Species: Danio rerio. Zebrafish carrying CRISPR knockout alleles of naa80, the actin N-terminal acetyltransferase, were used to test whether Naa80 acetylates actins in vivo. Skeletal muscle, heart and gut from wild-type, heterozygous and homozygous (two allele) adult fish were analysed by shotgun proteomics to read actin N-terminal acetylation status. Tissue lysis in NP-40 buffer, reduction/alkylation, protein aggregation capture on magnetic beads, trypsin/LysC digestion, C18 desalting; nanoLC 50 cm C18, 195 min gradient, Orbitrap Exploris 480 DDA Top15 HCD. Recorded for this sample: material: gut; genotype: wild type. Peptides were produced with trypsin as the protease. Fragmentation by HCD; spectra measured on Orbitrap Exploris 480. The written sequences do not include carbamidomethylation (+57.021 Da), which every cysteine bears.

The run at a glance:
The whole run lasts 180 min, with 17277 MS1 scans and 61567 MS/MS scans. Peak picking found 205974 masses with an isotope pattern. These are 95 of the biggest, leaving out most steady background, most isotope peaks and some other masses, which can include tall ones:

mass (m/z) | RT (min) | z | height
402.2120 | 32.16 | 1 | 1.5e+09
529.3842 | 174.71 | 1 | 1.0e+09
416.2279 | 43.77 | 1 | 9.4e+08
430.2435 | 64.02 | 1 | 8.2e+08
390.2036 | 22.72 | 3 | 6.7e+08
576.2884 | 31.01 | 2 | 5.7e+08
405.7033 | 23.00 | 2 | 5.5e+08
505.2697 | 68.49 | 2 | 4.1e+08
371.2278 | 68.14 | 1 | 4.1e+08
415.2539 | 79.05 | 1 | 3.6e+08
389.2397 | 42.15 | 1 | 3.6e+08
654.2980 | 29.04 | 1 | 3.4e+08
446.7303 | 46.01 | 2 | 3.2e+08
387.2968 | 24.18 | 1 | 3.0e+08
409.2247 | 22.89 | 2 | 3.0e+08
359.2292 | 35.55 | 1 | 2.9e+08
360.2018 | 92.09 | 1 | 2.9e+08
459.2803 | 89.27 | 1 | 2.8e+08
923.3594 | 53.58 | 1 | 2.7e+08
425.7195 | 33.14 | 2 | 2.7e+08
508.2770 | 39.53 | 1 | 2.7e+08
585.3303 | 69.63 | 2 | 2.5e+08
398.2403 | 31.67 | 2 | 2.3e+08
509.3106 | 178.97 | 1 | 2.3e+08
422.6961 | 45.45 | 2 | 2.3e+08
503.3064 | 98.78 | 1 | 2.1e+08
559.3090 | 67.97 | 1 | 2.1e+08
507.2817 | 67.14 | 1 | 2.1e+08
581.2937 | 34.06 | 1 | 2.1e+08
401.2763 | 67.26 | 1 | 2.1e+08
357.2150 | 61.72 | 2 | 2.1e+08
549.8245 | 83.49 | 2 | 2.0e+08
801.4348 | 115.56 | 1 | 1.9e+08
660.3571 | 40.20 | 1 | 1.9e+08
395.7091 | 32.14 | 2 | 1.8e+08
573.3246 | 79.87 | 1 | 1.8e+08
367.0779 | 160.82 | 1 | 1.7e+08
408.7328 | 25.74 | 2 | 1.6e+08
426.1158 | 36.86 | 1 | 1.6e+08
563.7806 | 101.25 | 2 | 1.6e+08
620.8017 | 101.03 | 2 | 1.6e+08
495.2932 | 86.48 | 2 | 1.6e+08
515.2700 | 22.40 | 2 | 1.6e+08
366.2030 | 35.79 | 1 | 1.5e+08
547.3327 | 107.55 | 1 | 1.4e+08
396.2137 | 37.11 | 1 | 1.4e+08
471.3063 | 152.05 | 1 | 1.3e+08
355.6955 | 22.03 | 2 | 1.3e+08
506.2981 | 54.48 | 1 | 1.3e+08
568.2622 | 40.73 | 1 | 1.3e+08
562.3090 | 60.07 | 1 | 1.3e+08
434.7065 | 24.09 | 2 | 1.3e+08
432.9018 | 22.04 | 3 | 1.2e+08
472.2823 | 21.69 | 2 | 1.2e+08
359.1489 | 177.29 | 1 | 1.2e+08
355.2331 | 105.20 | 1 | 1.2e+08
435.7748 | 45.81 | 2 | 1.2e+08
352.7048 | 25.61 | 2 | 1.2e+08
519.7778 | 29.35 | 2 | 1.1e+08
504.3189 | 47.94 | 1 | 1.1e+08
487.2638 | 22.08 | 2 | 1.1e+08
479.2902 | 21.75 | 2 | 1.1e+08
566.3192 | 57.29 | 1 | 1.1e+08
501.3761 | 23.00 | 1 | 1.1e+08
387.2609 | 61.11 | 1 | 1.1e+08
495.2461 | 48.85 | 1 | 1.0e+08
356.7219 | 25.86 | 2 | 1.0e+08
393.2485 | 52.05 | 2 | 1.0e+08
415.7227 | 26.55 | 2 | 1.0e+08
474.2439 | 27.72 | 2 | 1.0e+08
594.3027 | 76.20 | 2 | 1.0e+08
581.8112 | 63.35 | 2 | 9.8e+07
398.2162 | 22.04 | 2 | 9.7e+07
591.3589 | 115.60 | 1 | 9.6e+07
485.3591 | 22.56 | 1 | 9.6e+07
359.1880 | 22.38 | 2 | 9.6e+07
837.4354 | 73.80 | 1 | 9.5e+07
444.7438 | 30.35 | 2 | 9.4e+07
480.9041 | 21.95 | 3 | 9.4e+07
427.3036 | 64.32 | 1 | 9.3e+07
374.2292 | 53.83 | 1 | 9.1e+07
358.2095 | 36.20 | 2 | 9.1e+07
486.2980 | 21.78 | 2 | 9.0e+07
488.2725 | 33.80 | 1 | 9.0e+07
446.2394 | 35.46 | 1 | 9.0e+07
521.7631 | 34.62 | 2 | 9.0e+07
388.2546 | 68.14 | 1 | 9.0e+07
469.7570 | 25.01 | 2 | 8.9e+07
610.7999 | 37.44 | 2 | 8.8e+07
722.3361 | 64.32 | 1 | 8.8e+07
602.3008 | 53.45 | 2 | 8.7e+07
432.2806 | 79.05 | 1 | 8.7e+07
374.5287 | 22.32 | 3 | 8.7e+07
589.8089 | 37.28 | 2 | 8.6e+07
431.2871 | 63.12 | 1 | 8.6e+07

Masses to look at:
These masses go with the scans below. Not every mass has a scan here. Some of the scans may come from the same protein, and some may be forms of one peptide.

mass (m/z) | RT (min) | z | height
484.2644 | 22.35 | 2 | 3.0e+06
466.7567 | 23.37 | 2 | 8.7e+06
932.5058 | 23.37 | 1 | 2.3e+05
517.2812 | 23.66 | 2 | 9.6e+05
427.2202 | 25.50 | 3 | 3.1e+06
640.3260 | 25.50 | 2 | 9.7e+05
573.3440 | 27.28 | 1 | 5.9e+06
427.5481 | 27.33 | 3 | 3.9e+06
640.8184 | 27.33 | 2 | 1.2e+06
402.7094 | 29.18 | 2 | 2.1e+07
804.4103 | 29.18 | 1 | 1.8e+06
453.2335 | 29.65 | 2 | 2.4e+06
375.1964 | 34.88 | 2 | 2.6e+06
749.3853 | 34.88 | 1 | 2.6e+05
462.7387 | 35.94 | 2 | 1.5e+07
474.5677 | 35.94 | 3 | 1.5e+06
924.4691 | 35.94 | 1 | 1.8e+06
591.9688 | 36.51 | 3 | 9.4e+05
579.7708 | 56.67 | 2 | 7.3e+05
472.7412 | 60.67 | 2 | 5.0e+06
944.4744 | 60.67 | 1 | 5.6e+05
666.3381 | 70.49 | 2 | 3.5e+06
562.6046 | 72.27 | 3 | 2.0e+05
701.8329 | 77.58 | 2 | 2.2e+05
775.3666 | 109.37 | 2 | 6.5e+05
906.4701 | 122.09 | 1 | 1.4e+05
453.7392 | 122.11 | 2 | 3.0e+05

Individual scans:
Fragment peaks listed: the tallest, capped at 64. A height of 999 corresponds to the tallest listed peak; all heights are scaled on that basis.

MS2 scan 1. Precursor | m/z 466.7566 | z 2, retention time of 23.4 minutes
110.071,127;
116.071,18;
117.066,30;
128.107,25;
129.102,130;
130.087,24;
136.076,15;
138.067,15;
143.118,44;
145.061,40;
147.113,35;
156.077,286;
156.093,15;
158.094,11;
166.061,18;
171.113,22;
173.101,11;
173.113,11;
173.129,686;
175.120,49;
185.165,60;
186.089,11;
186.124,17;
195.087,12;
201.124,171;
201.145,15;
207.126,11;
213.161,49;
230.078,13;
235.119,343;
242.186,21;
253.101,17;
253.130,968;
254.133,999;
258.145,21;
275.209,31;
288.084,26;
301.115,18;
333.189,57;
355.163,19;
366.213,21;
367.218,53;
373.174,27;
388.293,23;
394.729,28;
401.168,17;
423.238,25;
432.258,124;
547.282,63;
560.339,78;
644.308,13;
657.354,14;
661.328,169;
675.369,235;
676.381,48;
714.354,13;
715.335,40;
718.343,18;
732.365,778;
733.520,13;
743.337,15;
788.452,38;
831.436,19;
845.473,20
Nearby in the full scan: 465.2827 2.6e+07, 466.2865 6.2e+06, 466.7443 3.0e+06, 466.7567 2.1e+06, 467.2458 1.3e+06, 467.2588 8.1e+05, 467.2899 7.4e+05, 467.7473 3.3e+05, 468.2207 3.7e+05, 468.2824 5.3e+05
Likeliest peptide: SGIDGDIKK
Confidence: 90%
Source protein: Glutathione peroxidase (gpx1b, A0A8M1N295)
Peak assignments: 147.113 = y1; 275.209 = y2; 388.293 = y3; 560.339 = y5; 675.369 = y6; 788.452 = y7; 394.729 = y7²⁺; 845.473 = y8; 423.238 = y8²⁺; 145.061 = b2; 258.145 = b3; 373.174 = b4; 129.102 = y1-H2O; 130.087 = y1-NH3; 657.354 = y6-H2O; 355.163 = b4-H2O; 117.066 = a2

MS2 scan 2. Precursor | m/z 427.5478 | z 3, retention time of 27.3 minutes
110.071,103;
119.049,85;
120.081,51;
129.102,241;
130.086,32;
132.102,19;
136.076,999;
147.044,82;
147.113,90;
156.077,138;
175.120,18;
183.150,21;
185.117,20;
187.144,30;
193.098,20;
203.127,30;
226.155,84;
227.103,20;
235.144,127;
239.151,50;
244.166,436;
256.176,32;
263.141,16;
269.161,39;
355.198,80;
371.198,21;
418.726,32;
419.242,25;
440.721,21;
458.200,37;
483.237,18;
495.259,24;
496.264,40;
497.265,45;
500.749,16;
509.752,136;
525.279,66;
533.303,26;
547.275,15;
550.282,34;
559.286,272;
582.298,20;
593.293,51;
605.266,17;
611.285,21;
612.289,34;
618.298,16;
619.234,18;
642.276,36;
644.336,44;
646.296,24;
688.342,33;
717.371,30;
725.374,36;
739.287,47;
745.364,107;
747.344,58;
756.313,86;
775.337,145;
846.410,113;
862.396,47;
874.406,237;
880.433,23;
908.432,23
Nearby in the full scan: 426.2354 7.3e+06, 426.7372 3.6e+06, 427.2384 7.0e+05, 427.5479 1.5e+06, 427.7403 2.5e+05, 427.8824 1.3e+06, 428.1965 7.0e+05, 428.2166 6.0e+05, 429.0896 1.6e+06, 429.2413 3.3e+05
Likeliest peptide: YVRPGN(deam)GYEPK
Confidence: 95%
Source protein: Glutathione peroxidase (gpx1b, A0A8M1N295)
Peak assignments: 147.113 = y1; 244.166 = y2; 593.293 = y5; 862.396 = y8; 509.752 = y9²⁺; 559.286 = y10²⁺; 263.141 = b2; 419.242 = b3; 688.342 = b6; 745.364 = b7; 908.432 = b8; 129.102 = y1-H2O; 130.086 = y1-NH3; 226.155 = y2-H2O; 355.198 = y3-H2O; 500.749 = y9-H2O²⁺; 550.282 = y10-H2O²⁺; 235.144 = a2; 717.371 = a7; 880.433 = a8; 227.103 = int. EP; 256.176 = int. VR; 619.234 = int. PGN(deam)GYE; 136.076 = immonium Y

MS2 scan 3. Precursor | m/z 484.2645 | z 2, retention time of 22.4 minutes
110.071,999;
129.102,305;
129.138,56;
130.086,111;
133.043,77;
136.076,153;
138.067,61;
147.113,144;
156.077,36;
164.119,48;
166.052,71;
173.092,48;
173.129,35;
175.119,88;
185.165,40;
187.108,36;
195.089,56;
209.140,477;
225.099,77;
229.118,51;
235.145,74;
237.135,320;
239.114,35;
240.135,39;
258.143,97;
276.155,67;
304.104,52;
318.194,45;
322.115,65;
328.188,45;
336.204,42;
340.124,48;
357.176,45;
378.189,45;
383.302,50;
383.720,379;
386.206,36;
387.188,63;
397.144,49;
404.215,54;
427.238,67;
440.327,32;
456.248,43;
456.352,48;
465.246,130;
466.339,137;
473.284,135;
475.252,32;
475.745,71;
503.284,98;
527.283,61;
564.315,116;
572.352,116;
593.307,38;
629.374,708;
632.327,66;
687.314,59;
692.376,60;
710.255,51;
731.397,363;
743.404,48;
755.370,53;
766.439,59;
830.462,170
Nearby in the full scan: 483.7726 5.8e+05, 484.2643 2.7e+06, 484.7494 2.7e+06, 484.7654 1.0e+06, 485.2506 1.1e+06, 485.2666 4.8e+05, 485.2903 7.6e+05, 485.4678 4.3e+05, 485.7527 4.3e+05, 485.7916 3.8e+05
Likeliest peptide: HVVEVQEK
Confidence: 99%
Source protein: F-actin-capping protein subunit beta (capzb, A0A8M3AUB3)
Peak assignments: 147.113 = y1; 276.155 = y2; 404.215 = y3; 503.284 = y4; 632.327 = y5; 731.397 = y6; 830.462 = y7; 237.135 = b2; 336.204 = b3; 465.246 = b4; 564.315 = b5; 692.376 = b6; 129.102 = y1-H2O; 130.086 = y1-NH3; 258.143 = y2-H2O; 386.206 = y3-H2O; 387.188 = y3-NH3; 318.194 = b3-H2O; 209.140 = a2; 229.118 = int. VE; 328.188 = int. VVE; 357.176 = int. EVQ; 456.248 = int. VEVQ; 110.071 = immonium H

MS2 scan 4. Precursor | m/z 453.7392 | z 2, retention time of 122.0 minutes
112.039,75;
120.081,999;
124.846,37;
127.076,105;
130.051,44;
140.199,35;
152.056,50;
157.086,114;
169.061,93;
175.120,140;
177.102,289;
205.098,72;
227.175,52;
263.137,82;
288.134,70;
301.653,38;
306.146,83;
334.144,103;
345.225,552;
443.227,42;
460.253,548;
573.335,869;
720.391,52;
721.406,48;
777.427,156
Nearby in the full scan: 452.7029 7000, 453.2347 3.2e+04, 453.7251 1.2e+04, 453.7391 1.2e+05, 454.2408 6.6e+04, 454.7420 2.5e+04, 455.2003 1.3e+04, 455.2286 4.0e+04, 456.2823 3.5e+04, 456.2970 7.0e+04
Likeliest peptide: (ac)-SGFLDGIR
Confidence: 99%
Source protein: Tmem50a protein (tmem50a, Q803R8)
Peak assignments: 175.120 = y1; 345.225 = y3; 460.253 = y4; 573.335 = y5; 777.427 = y7; 130.051 = b1; 334.144 = b3; 443.227 = y4-NH3; 169.061 = b2-H2O; 306.146 = a3; 177.102 = int. GF-CO; 205.098 = int. GF; 120.081 = immonium F

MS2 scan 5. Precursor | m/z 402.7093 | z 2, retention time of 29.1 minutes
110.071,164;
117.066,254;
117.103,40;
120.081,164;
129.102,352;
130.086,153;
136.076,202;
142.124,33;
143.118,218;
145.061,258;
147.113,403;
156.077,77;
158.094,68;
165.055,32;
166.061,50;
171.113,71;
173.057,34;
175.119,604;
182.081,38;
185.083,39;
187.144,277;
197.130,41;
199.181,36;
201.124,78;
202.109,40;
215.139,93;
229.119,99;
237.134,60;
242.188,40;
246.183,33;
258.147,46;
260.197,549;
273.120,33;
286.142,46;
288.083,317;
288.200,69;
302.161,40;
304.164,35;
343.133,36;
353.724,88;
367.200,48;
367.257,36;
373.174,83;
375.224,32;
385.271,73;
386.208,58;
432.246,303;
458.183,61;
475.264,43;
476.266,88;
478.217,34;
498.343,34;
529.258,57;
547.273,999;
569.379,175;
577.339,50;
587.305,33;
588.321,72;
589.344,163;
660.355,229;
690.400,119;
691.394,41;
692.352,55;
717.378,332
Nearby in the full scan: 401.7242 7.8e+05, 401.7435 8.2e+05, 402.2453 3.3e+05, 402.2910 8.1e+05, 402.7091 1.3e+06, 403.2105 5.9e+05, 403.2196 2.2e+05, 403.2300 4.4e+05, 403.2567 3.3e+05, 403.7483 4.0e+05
Compared with scan 1, this peptide measures about 128.09 Da lighter. Recurring here: scan 1's b2, b3, b4 and y1. Moved by the same mass: that scan's y3 to 260.197 (y2 here), y5 to 432.246 (y4 here), y6 to 547.273 (y5 here), y7 to 660.355 (y6 here), y8 to 717.378 (y7 here).
Likeliest peptide: SGIDGDIK
Confidence: 99%
Source protein: Glutathione peroxidase (gpx1b, A0A8M1N295)
Peak assignments: 147.113 = y1; 260.197 = y2; 375.224 = y3; 432.246 = y4; 547.273 = y5; 660.355 = y6; 717.378 = y7; 145.061 = b2; 258.147 = b3; 373.174 = b4; 129.102 = y1-H2O; 130.086 = y1-NH3; 242.188 = y2-H2O; 529.258 = y5-H2O; 117.066 = a2; 143.118 = int. GI-CO; 171.113 = int. GI; 173.057 = int. DG; 201.124 = int. ID-CO; 229.119 = int. ID; 286.142 = int. GID; 288.083 = int. DGD

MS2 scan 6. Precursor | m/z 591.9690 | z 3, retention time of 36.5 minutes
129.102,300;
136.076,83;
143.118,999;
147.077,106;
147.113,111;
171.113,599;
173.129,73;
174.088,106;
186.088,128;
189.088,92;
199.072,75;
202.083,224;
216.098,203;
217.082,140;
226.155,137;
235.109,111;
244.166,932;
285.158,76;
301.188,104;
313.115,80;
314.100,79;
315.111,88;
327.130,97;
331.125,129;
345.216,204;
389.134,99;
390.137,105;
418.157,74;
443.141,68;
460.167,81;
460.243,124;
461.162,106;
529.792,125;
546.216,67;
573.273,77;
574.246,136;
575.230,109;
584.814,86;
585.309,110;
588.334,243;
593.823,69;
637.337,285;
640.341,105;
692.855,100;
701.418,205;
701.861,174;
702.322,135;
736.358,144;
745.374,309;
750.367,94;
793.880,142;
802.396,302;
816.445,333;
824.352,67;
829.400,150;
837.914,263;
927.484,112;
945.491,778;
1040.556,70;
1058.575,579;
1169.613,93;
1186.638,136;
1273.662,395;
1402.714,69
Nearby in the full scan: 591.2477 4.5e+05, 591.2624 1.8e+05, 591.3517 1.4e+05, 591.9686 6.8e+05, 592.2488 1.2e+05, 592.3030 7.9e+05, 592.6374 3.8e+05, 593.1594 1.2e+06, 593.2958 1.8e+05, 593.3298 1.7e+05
Likeliest peptide: VANSESQIEDIKDTPK
Confidence: 99%
Source protein: Cerebellin-4-like (si:ch211-142d6.2, E7FG60)
Peak assignments: 147.113 = y1; 244.166 = y2; 345.216 = y3; 460.243 = y4; 588.334 = y5; 701.418 = y6; 816.445 = y7; 945.491 = y8; 1058.575 = y9; 529.792 = y9²⁺; 1186.638 = y10; 593.823 = y10²⁺; 1273.662 = y11; 637.337 = y11²⁺; 1402.714 = y12; 701.861 = y12²⁺; 745.374 = y13²⁺; 802.396 = y14²⁺; 837.914 = y15²⁺; 171.113 = b2; 285.158 = b3; 829.400 = b8; 129.102 = y1-H2O; 226.155 = y2-H2O; 927.484 = y8-H2O; 1040.556 = y9-H2O; 1169.613 = y10-NH3; 584.814 = y10-H2O²⁺; 585.309 = y10-NH3²⁺; 692.855 = y12-H2O²⁺; 736.358 = y13-H2O²⁺; 793.880 = y14-NH3²⁺; 143.118 = a2; 174.088 = int. NS-CO; 186.088 = int. AN; 189.088 = int. SE-CO; 199.072 = int. SE-H2O; 202.083 = int. NS; 216.098 = int. SQ; 217.082 = int. SE; 313.115 = int. NSE-H2O; 331.125 = int. NSE; 418.157 = int. NSES

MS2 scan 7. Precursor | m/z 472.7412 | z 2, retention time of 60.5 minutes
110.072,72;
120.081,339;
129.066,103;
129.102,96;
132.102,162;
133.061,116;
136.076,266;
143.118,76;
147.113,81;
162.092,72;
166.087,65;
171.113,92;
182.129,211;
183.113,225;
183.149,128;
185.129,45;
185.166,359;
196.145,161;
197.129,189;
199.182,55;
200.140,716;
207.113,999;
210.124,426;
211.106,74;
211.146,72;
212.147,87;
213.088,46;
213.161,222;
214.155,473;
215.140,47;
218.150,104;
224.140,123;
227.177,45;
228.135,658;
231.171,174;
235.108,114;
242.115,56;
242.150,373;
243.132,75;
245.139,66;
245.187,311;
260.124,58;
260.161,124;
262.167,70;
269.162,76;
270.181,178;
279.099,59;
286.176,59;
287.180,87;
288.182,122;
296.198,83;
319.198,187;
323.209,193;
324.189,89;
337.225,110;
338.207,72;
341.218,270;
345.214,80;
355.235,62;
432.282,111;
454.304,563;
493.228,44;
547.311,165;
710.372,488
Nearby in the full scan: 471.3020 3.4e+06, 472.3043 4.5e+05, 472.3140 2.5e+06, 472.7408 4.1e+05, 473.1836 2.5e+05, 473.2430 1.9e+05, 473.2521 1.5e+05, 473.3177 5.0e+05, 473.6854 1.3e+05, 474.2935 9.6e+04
Likeliest peptide: SFYDITAK
Confidence: 90%
Source protein: Glutathione peroxidase (gpx1b, A0A8M1N295)
Peak assignments: 147.113 = y1; 218.150 = y2; 319.198 = y3; 432.282 = y4; 547.311 = y5; 710.372 = y6; 235.108 = b2; 129.102 = y1-H2O; 200.140 = y2-H2O; 207.113 = a2; 286.176 = int. ITA; 493.228 = int. YDIT; 120.081 = immonium F; 136.076 = immonium Y

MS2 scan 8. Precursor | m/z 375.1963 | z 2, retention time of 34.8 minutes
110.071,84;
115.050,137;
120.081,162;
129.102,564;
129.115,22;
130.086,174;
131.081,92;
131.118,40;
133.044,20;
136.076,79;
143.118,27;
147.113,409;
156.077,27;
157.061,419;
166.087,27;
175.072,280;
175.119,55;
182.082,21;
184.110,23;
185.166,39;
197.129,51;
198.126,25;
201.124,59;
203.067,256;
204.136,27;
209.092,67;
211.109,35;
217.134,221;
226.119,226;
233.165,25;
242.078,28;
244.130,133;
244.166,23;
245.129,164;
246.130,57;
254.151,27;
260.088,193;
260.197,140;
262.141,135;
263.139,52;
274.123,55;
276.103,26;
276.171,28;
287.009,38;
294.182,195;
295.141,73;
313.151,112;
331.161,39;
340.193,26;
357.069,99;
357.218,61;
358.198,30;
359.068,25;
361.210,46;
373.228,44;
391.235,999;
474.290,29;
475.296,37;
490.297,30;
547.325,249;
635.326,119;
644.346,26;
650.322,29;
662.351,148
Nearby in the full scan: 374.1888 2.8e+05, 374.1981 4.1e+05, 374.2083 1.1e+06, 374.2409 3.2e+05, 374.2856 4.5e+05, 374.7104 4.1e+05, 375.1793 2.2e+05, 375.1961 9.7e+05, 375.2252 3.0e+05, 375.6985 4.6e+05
Likeliest peptide: SDGVPFK
Confidence: 99%
Source protein: Glutathione peroxidase (gpx1b, A0A8M1N295)
Peak assignments: 147.113 = y1; 294.182 = y2; 391.235 = y3; 547.325 = y5; 662.351 = y6; 203.067 = b2; 260.088 = b3; 129.102 = y1-H2O; 130.086 = y1-NH3; 276.171 = y2-H2O; 644.346 = y6-H2O; 242.078 = b3-H2O; 175.072 = a2; 197.129 = int. VP; 217.134 = int. PF-CO; 245.129 = int. PF; 254.151 = int. GVP; 120.081 = immonium F

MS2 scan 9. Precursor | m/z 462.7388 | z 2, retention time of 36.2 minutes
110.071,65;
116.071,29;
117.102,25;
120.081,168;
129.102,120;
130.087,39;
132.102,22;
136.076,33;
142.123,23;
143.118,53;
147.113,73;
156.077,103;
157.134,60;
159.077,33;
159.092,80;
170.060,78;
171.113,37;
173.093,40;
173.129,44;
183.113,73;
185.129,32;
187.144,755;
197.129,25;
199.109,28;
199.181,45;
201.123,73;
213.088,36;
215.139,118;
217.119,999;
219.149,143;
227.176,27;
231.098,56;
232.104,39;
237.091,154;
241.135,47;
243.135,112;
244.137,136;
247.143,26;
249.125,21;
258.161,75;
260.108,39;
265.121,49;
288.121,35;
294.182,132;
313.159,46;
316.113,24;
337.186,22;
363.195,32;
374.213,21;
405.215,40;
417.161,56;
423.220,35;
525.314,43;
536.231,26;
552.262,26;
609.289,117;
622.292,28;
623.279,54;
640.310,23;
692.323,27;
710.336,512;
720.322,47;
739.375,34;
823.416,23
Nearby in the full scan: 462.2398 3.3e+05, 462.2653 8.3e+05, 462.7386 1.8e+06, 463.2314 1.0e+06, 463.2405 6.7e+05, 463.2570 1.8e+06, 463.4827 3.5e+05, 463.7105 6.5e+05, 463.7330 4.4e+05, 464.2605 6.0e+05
Likeliest peptide: TLTGEEFK
Confidence: 99%
Source protein: Glutathione peroxidase (gpx1b, A0A8M1N295)
Peak assignments: 147.113 = y1; 294.182 = y2; 423.220 = y3; 552.262 = y4; 609.289 = y5; 710.336 = y6; 823.416 = y7; 215.139 = b2; 129.102 = y1-H2O; 130.087 = y1-NH3; 405.215 = y3-H2O; 692.323 = y6-H2O; 197.129 = b2-H2O; 187.144 = a2; 288.121 = int. TGE; 316.113 = int. GEE; 417.161 = int. TGEE; 120.081 = immonium F

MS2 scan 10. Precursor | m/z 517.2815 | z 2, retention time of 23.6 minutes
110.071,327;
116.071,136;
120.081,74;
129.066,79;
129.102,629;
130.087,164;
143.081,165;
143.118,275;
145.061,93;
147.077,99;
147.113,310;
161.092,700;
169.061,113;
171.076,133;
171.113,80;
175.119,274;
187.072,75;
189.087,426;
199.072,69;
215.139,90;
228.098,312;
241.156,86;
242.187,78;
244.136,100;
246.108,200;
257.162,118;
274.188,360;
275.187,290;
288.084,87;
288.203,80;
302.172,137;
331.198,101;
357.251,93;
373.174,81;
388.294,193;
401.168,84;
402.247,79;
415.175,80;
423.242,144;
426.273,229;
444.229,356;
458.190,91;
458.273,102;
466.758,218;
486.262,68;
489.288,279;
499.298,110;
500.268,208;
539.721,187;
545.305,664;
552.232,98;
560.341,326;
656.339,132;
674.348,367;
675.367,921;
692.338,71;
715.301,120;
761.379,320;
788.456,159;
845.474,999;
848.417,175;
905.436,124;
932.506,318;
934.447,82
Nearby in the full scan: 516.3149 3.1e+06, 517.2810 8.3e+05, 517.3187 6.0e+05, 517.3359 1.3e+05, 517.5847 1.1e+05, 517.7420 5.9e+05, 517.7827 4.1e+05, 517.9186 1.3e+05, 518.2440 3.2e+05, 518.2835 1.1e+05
Relative to scan 1, this peptide measures about 101.05 Da heavier. Recurring here: that scan's y1, y3, y5, y6, y7, y8 and y8²⁺. Shifted by that mass: that scan's b2 to 246.108 (b3 here).
Likeliest peptide: TSGIDGDIKK
Confidence: 99%
Source protein: Glutathione peroxidase (gpx1b, A0A8M1N295)
Peak assignments: 147.113 = y1; 388.294 = y3; 560.341 = y5; 675.367 = y6; 788.456 = y7; 845.474 = y8; 423.242 = y8²⁺; 932.506 = y9; 466.758 = y9²⁺; 189.087 = b2; 246.108 = b3; 444.229 = b9²⁺; 129.102 = y1-H2O; 130.087 = y1-NH3; 171.076 = b2-H2O; 228.098 = b3-H2O; 161.092 = a2; 143.118 = int. GI-CO; 145.061 = int. SG; 171.113 = int. GI; 242.187 = int. IK; 288.084 = int. DGD; 373.174 = int. SGID; 401.168 = int. IDGD

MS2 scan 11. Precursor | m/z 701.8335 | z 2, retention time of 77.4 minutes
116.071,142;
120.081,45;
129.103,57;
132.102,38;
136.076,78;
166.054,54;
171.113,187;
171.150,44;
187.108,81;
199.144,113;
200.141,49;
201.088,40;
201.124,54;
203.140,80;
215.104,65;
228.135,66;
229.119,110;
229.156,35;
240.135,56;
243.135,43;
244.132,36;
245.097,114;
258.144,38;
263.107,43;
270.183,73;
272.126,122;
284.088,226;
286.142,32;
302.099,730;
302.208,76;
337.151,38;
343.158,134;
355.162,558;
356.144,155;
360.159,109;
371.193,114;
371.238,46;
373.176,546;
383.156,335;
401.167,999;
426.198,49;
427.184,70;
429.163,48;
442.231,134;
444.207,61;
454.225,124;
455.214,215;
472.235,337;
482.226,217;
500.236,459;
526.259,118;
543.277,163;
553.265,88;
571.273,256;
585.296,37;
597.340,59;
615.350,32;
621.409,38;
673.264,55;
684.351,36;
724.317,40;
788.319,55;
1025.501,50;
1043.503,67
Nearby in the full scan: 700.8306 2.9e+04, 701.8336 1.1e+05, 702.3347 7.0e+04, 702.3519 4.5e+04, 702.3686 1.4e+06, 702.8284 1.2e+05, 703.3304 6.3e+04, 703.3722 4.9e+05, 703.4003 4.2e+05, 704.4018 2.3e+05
Likeliest peptide: EKLPFPSDEPM(ox)P
Confidence: 80%
Source protein: Glutathione peroxidase (gpx1b, A0A8M1N295), if the peptide is right
Peak assignments: 116.071 = y1; 263.107 = y2; 360.159 = y3; 788.319 = y7; 258.144 = b2; 615.350 = b5; 1043.503 = b9; 245.097 = y2-H2O; 724.317 = y7-CH4SO; 240.135 = b2-H2O; 597.340 = b5-H2O; 1025.501 = b9-H2O; 120.081 = immonium F

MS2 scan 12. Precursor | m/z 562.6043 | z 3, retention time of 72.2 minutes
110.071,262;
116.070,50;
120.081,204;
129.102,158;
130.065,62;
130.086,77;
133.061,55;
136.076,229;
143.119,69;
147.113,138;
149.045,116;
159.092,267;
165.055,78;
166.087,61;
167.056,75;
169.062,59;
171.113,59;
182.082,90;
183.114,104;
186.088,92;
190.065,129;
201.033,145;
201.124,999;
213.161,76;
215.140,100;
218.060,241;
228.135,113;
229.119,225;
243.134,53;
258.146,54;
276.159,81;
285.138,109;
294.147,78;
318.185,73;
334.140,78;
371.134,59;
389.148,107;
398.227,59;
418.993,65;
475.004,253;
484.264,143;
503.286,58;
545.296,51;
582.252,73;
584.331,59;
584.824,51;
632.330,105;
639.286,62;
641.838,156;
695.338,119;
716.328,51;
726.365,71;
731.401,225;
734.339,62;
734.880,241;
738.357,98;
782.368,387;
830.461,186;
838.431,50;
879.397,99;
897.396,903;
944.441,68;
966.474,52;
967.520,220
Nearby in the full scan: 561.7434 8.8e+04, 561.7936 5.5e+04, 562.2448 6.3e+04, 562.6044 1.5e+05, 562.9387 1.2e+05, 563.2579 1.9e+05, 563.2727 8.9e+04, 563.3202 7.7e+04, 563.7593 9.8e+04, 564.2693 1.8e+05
Against scan 3, this peptide measures about 718.28 Da heavier. The peaks in common include that scan's y1, y2, y4, y5, y6 and y7.
Likeliest peptide: GCWDSIHVVEVQEK
Confidence: 99%
Source protein: F-actin-capping protein subunit beta (capzb, A0A8M3AUB3)
Peak assignments: 147.113 = y1; 276.159 = y2; 503.286 = y4; 632.330 = y5; 731.401 = y6; 830.461 = y7; 967.520 = y8; 484.264 = y8²⁺; 584.331 = y10²⁺; 641.838 = y11²⁺; 734.880 = y12²⁺; 218.060 = b2; 129.102 = y1-H2O; 130.086 = y1-NH3; 258.146 = y2-H2O; 726.365 = y12-NH3²⁺; 190.065 = a2; 389.148 = int. WDS; 110.071 = immonium H; 159.092 = immonium W

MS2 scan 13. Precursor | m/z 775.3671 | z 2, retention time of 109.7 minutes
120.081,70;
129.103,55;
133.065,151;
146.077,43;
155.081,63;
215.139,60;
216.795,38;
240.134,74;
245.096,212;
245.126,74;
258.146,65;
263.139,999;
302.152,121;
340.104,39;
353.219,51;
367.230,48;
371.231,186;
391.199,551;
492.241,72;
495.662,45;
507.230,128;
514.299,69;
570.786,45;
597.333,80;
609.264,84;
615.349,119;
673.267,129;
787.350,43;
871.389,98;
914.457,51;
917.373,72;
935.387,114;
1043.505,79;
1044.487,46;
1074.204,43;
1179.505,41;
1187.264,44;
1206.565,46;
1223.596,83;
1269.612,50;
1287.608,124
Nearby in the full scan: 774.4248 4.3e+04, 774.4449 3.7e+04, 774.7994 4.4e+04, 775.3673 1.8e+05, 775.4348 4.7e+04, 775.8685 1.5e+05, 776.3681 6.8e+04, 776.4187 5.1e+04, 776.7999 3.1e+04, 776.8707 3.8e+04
Likeliest peptide: EKLPFPSDEPM(ox)PF
Confidence: 99%
Source protein: Glutathione peroxidase (gpx1b, A0A8M1N295)
Peak assignments: 263.139 = y2; 507.230 = y4; 935.387 = y8; 1179.505 = y10; 258.146 = b2; 371.231 = b3; 615.349 = b5; 914.457 = b8; 1043.505 = b9; 570.786 = b10²⁺; 1287.608 = b11; 871.389 = y8-CH4SO; 917.373 = y8-H2O; 240.134 = b2-H2O; 353.219 = b3-H2O; 597.333 = b5-H2O; 1223.596 = b11-CH4SO; 245.096 = int. PM(ox); 120.081 = immonium F

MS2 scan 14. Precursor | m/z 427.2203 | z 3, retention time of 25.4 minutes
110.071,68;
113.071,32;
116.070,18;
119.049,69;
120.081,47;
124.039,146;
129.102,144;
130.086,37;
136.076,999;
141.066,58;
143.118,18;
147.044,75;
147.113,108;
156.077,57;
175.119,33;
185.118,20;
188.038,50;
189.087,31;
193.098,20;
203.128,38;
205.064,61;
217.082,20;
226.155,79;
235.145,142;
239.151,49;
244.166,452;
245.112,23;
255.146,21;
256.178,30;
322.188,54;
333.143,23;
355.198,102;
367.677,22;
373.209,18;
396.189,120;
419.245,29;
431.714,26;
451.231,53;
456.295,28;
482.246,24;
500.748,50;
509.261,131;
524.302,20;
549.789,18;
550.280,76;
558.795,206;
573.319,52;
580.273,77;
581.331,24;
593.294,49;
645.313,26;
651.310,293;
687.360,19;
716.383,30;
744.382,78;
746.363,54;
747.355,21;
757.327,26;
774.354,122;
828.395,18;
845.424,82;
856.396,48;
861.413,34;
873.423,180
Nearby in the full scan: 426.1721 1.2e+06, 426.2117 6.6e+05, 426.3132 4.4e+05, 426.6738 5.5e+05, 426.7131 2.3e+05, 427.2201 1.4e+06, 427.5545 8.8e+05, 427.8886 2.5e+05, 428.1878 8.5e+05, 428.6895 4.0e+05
Relative to scan 2, this peptide measures about 0.98 Da lighter. Recurring here: that scan's b3, y1, y2 and y5. Shifted by that mass, divided by the ion's charge: that scan's b6 to 687.360, b7 to 744.382, y8 to 861.413, y9²⁺ to 509.261, y10²⁺ to 558.795.
Likeliest peptide: YVRPGNGYEPK
Confidence: 99%
Source protein: Glutathione peroxidase (gpx1b, A0A8M1N295)
Peak assignments: 147.113 = y1; 244.166 = y2; 373.209 = y3; 593.294 = y5; 861.413 = y8; 509.261 = y9²⁺; 558.795 = y10²⁺; 419.245 = b3; 573.319 = b5; 687.360 = b6; 744.382 = b7; 129.102 = y1-H2O; 130.086 = y1-NH3; 226.155 = y2-H2O; 355.198 = y3-H2O; 500.748 = y9-NH3²⁺; 549.789 = y10-H2O²⁺; 550.280 = y10-NH3²⁺; 235.145 = a2; 716.383 = a7; 256.178 = int. VR; 136.076 = immonium Y

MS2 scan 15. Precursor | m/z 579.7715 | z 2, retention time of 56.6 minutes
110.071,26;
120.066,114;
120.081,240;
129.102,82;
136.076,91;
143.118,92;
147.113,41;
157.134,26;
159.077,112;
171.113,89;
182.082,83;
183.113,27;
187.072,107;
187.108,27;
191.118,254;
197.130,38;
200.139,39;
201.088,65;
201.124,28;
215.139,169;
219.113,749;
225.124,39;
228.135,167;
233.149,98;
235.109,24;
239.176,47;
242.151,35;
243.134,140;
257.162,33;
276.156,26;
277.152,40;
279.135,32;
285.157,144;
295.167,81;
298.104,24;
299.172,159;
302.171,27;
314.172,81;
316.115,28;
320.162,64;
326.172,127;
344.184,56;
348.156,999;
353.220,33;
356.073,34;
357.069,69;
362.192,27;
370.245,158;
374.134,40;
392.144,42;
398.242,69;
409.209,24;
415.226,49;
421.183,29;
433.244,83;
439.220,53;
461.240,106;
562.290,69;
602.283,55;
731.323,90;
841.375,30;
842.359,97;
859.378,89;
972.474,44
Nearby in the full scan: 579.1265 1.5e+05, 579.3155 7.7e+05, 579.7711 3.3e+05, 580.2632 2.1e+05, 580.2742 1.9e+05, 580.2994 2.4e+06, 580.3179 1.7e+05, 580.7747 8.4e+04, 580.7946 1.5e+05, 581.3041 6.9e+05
Likeliest peptide: DALQEYYEK
Confidence: 90%
Source protein: 1-acyl-sn-glycerol-3-phosphate acyltransferase gamma isoform X1 (agpat3, A0AC58IBI8)
Peak assignments: 147.113 = y1; 276.156 = y2; 439.220 = y3; 602.283 = y4; 731.323 = y5; 859.378 = y6; 972.474 = y7; 187.072 = b2; 129.102 = y1-H2O; 841.375 = y6-H2O; 842.359 = y6-NH3; 421.183 = y6-H2O²⁺; 159.077 = a2; 136.076 = immonium Y

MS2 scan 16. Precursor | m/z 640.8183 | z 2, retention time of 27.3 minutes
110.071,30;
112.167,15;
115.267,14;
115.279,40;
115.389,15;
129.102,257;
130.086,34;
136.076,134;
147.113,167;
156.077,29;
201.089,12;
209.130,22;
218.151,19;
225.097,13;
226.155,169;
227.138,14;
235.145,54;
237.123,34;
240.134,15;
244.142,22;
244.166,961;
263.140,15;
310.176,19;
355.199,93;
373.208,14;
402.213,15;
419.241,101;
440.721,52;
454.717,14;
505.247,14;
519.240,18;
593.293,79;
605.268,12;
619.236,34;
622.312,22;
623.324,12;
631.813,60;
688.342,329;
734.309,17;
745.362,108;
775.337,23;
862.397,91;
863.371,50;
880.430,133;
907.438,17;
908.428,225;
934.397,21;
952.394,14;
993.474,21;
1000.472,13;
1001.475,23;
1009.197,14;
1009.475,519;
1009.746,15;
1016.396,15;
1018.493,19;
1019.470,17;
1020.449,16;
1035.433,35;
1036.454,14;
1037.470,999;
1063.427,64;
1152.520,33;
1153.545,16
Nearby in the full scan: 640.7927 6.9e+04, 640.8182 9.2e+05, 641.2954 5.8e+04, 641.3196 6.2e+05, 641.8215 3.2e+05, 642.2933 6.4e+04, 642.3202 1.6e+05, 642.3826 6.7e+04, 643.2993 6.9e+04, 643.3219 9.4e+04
The same neutral mass as scan 2, at another charge and at about the same time. Recurring here: that scan's b3, b6, b7, b8, y1, y2, y5 and y8.
Likeliest peptide: YVRPGN(deam)GYEPK
Confidence: 98%
Source protein: Glutathione peroxidase (gpx1b, A0A8M1N295)
Peak assignments: 147.113 = y1; 244.166 = y2; 373.208 = y3; 593.293 = y5; 862.397 = y8; 1018.493 = y9; 263.140 = b2; 419.241 = b3; 688.342 = b6; 745.362 = b7; 908.428 = b8; 454.717 = b8²⁺; 1037.470 = b9; 519.240 = b9²⁺; 129.102 = y1-H2O; 130.086 = y1-NH3; 226.155 = y2-H2O; 227.138 = y2-NH3; 355.199 = y3-H2O; 1001.475 = y9-NH3; 402.213 = b3-NH3; 1020.449 = b9-NH3; 235.145 = a2; 880.430 = a8; 1009.475 = a9; 631.813 = parent-H2O²⁺; 619.236 = int. PGN(deam)GYE; 136.076 = immonium Y

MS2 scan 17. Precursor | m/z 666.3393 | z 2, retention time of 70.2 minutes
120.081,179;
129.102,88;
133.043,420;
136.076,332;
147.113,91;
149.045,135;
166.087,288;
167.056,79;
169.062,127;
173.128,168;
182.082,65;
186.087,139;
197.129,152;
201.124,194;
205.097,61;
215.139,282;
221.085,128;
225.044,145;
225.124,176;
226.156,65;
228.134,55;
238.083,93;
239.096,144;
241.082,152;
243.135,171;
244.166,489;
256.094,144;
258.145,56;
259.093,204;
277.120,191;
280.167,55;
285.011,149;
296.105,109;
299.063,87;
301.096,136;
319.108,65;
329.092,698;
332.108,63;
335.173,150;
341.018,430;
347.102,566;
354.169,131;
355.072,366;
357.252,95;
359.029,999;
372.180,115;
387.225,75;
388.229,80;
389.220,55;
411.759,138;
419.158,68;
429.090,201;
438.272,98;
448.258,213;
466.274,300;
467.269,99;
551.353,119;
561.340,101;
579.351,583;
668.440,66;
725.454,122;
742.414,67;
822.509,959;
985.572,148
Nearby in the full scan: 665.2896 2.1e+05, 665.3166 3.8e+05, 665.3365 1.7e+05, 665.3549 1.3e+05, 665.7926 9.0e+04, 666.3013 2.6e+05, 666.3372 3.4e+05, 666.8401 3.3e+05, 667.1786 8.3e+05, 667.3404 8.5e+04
Likeliest peptide: EGCYPGPTIIPK
Confidence: 99%
Source protein: 1-acyl-sn-glycerol-3-phosphate acyltransferase gamma isoform X1 (agpat3, A0AC58IBI8)
Peak assignments: 147.113 = y1; 244.166 = y2; 357.252 = y3; 668.440 = y6; 725.454 = y7; 822.509 = y8; 411.759 = y8²⁺; 985.572 = y9; 347.102 = b3; 129.102 = y1-H2O; 226.156 = y2-H2O; 169.062 = b2-H2O; 329.092 = b3-H2O; 319.108 = a3; 579.351 = int. PGPTII; 133.043 = immonium C(cam); 136.076 = immonium Y

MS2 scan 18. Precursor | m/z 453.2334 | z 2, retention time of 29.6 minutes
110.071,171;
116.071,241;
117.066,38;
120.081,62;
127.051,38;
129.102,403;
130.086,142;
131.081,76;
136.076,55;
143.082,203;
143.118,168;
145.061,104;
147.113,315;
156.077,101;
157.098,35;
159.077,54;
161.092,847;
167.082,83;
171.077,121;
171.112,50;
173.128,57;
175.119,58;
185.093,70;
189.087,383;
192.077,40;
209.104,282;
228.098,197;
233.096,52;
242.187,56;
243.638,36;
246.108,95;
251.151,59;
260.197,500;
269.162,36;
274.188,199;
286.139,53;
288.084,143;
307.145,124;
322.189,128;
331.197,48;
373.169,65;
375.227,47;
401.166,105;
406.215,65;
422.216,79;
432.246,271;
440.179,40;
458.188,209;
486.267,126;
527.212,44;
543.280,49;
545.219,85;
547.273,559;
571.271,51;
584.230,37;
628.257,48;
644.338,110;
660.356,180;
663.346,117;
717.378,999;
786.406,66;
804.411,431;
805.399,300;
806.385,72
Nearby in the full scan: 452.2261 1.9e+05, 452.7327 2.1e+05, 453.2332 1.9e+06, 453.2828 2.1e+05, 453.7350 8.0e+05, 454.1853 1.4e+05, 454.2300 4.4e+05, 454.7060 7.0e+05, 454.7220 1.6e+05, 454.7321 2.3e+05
Compared with scan 5, this peptide measures about 101.05 Da heavier. The peaks in common include that scan's y1, y2, y3, y4, y5, y6 and y7. Moved by the same mass: that scan's b2 to 246.108 (b3 here).
Likeliest peptide: TSGIDGDIK
Confidence: 99%
Source protein: Glutathione peroxidase (gpx1b, A0A8M1N295)
Peak assignments: 147.113 = y1; 260.197 = y2; 375.227 = y3; 432.246 = y4; 547.273 = y5; 660.356 = y6; 717.378 = y7; 804.411 = y8; 189.087 = b2; 246.108 = b3; 129.102 = y1-H2O; 130.086 = y1-NH3; 242.187 = y2-H2O; 786.406 = y8-H2O; 171.077 = b2-H2O; 228.098 = b3-H2O; 628.257 = b7-H2O; 161.092 = a2; 117.066 = int. SG-CO; 127.051 = int. SG-H2O; 143.118 = int. GI-CO; 145.061 = int. SG; 171.112 = int. GI; 286.139 = int. GID; 288.084 = int. DGD; 373.169 = int. SGID; 401.166 = int. IDGD

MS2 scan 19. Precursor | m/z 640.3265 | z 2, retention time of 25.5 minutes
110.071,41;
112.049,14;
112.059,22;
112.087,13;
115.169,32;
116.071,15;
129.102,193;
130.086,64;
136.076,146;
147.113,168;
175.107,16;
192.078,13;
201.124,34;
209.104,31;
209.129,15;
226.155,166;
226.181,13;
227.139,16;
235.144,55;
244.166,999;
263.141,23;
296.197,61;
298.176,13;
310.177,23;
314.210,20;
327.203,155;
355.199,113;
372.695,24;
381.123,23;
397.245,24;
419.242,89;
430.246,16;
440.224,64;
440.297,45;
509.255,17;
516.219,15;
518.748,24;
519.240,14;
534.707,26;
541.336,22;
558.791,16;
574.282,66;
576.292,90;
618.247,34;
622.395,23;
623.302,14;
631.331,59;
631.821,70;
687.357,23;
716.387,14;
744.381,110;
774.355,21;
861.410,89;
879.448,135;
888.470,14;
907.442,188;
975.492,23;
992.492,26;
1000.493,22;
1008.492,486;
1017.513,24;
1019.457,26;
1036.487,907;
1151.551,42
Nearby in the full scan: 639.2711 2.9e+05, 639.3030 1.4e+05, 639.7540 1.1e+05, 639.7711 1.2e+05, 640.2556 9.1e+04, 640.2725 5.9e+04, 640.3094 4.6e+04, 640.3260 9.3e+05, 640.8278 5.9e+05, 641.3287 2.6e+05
The same neutral mass as scan 14, in a different charge state and at about the same time. The peaks in common include that scan's b3, b6, b7, y1, y2, y8, y9²⁺ and y10²⁺.
Likeliest peptide: YVRPGNGYEPK
Confidence: 99%
Source protein: Glutathione peroxidase (gpx1b, A0A8M1N295)
Peak assignments: 147.113 = y1; 244.166 = y2; 861.410 = y8; 1017.513 = y9; 509.255 = y9²⁺; 558.791 = y10²⁺; 263.141 = b2; 419.242 = b3; 687.357 = b6; 744.381 = b7; 372.695 = b7²⁺; 907.442 = b8; 1036.487 = b9; 518.748 = b9²⁺; 129.102 = y1-H2O; 130.086 = y1-NH3; 226.155 = y2-H2O; 227.139 = y2-NH3; 355.199 = y3-H2O; 519.240 = y4-NH3; 1000.493 = y9-NH3; 1019.457 = b9-NH3; 235.144 = a2; 716.387 = a7; 879.448 = a8; 1008.492 = a9; 631.821 = parent-NH3²⁺; 112.087 = immonium R-NH3; 136.076 = immonium Y

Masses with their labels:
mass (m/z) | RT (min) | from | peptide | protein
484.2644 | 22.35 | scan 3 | HVVEVQEK | capzb
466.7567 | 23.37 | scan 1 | SGIDGDIKK | gpx1b
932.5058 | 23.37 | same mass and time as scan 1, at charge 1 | SGIDGDIKK | gpx1b
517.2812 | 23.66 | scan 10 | TSGIDGDIKK | gpx1b
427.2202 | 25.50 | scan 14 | YVRPGNGYEPK | gpx1b
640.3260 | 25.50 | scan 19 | YVRPGNGYEPK | gpx1b
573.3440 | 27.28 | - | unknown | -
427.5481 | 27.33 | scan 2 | YVRPGN(deam)GYEPK | gpx1b
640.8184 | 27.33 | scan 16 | YVRPGN(deam)GYEPK | gpx1b
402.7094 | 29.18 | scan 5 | SGIDGDIK | gpx1b
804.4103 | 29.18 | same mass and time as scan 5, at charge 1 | SGIDGDIK | gpx1b
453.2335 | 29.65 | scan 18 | TSGIDGDIK | gpx1b
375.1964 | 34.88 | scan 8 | SDGVPFK | gpx1b
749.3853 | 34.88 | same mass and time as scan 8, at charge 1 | SDGVPFK | gpx1b
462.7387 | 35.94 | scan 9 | TLTGEEFK | gpx1b
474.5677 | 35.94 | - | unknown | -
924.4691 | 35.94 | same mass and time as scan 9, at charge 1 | TLTGEEFK | gpx1b
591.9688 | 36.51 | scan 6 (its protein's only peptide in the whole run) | VANSESQIEDIKDTPK | si:ch211-142d6.2 (rests on one peptide)
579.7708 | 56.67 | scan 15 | DALQEYYEK | agpat3
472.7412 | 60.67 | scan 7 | SFYDITAK | gpx1b
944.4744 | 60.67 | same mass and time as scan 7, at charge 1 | SFYDITAK | gpx1b
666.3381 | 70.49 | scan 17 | EGCYPGPTIIPK | agpat3
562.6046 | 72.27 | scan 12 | GCWDSIHVVEVQEK | capzb
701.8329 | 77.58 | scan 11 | EKLPFPSDEPM(ox)P (uncertain) | gpx1b, if the peptide is right
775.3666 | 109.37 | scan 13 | EKLPFPSDEPM(ox)PF | gpx1b
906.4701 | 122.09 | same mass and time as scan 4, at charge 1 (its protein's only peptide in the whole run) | (ac)-SGFLDGIR | tmem50a (rests on one peptide)
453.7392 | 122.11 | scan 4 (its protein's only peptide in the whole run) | (ac)-SGFLDGIR | tmem50a (rests on one peptide)

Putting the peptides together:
- Scans 1, 2, 5, 7, 8, 9, 10, 13, 14, 16, 18 and 19: 9 peptides of Glutathione peroxidase (gpx1b, A0A8M1N295). These scans cover residues 6-21, 88-98, 121-133, 161-167 and 175-184 of its 190 residues. Scan 11 may belong here too.
- Scans 3 and 12: 2 peptides of F-actin-capping protein subunit beta (capzb, A0A8M3AUB3). These scans cover residues 146-159 of its 274 residues.
- Scans 15 and 17: 2 peptides of 1-acyl-sn-glycerol-3-phosphate acyltransferase gamma isoform X1 (agpat3, A0AC58IBI8). These scans cover residues 282-302 of its 377 residues.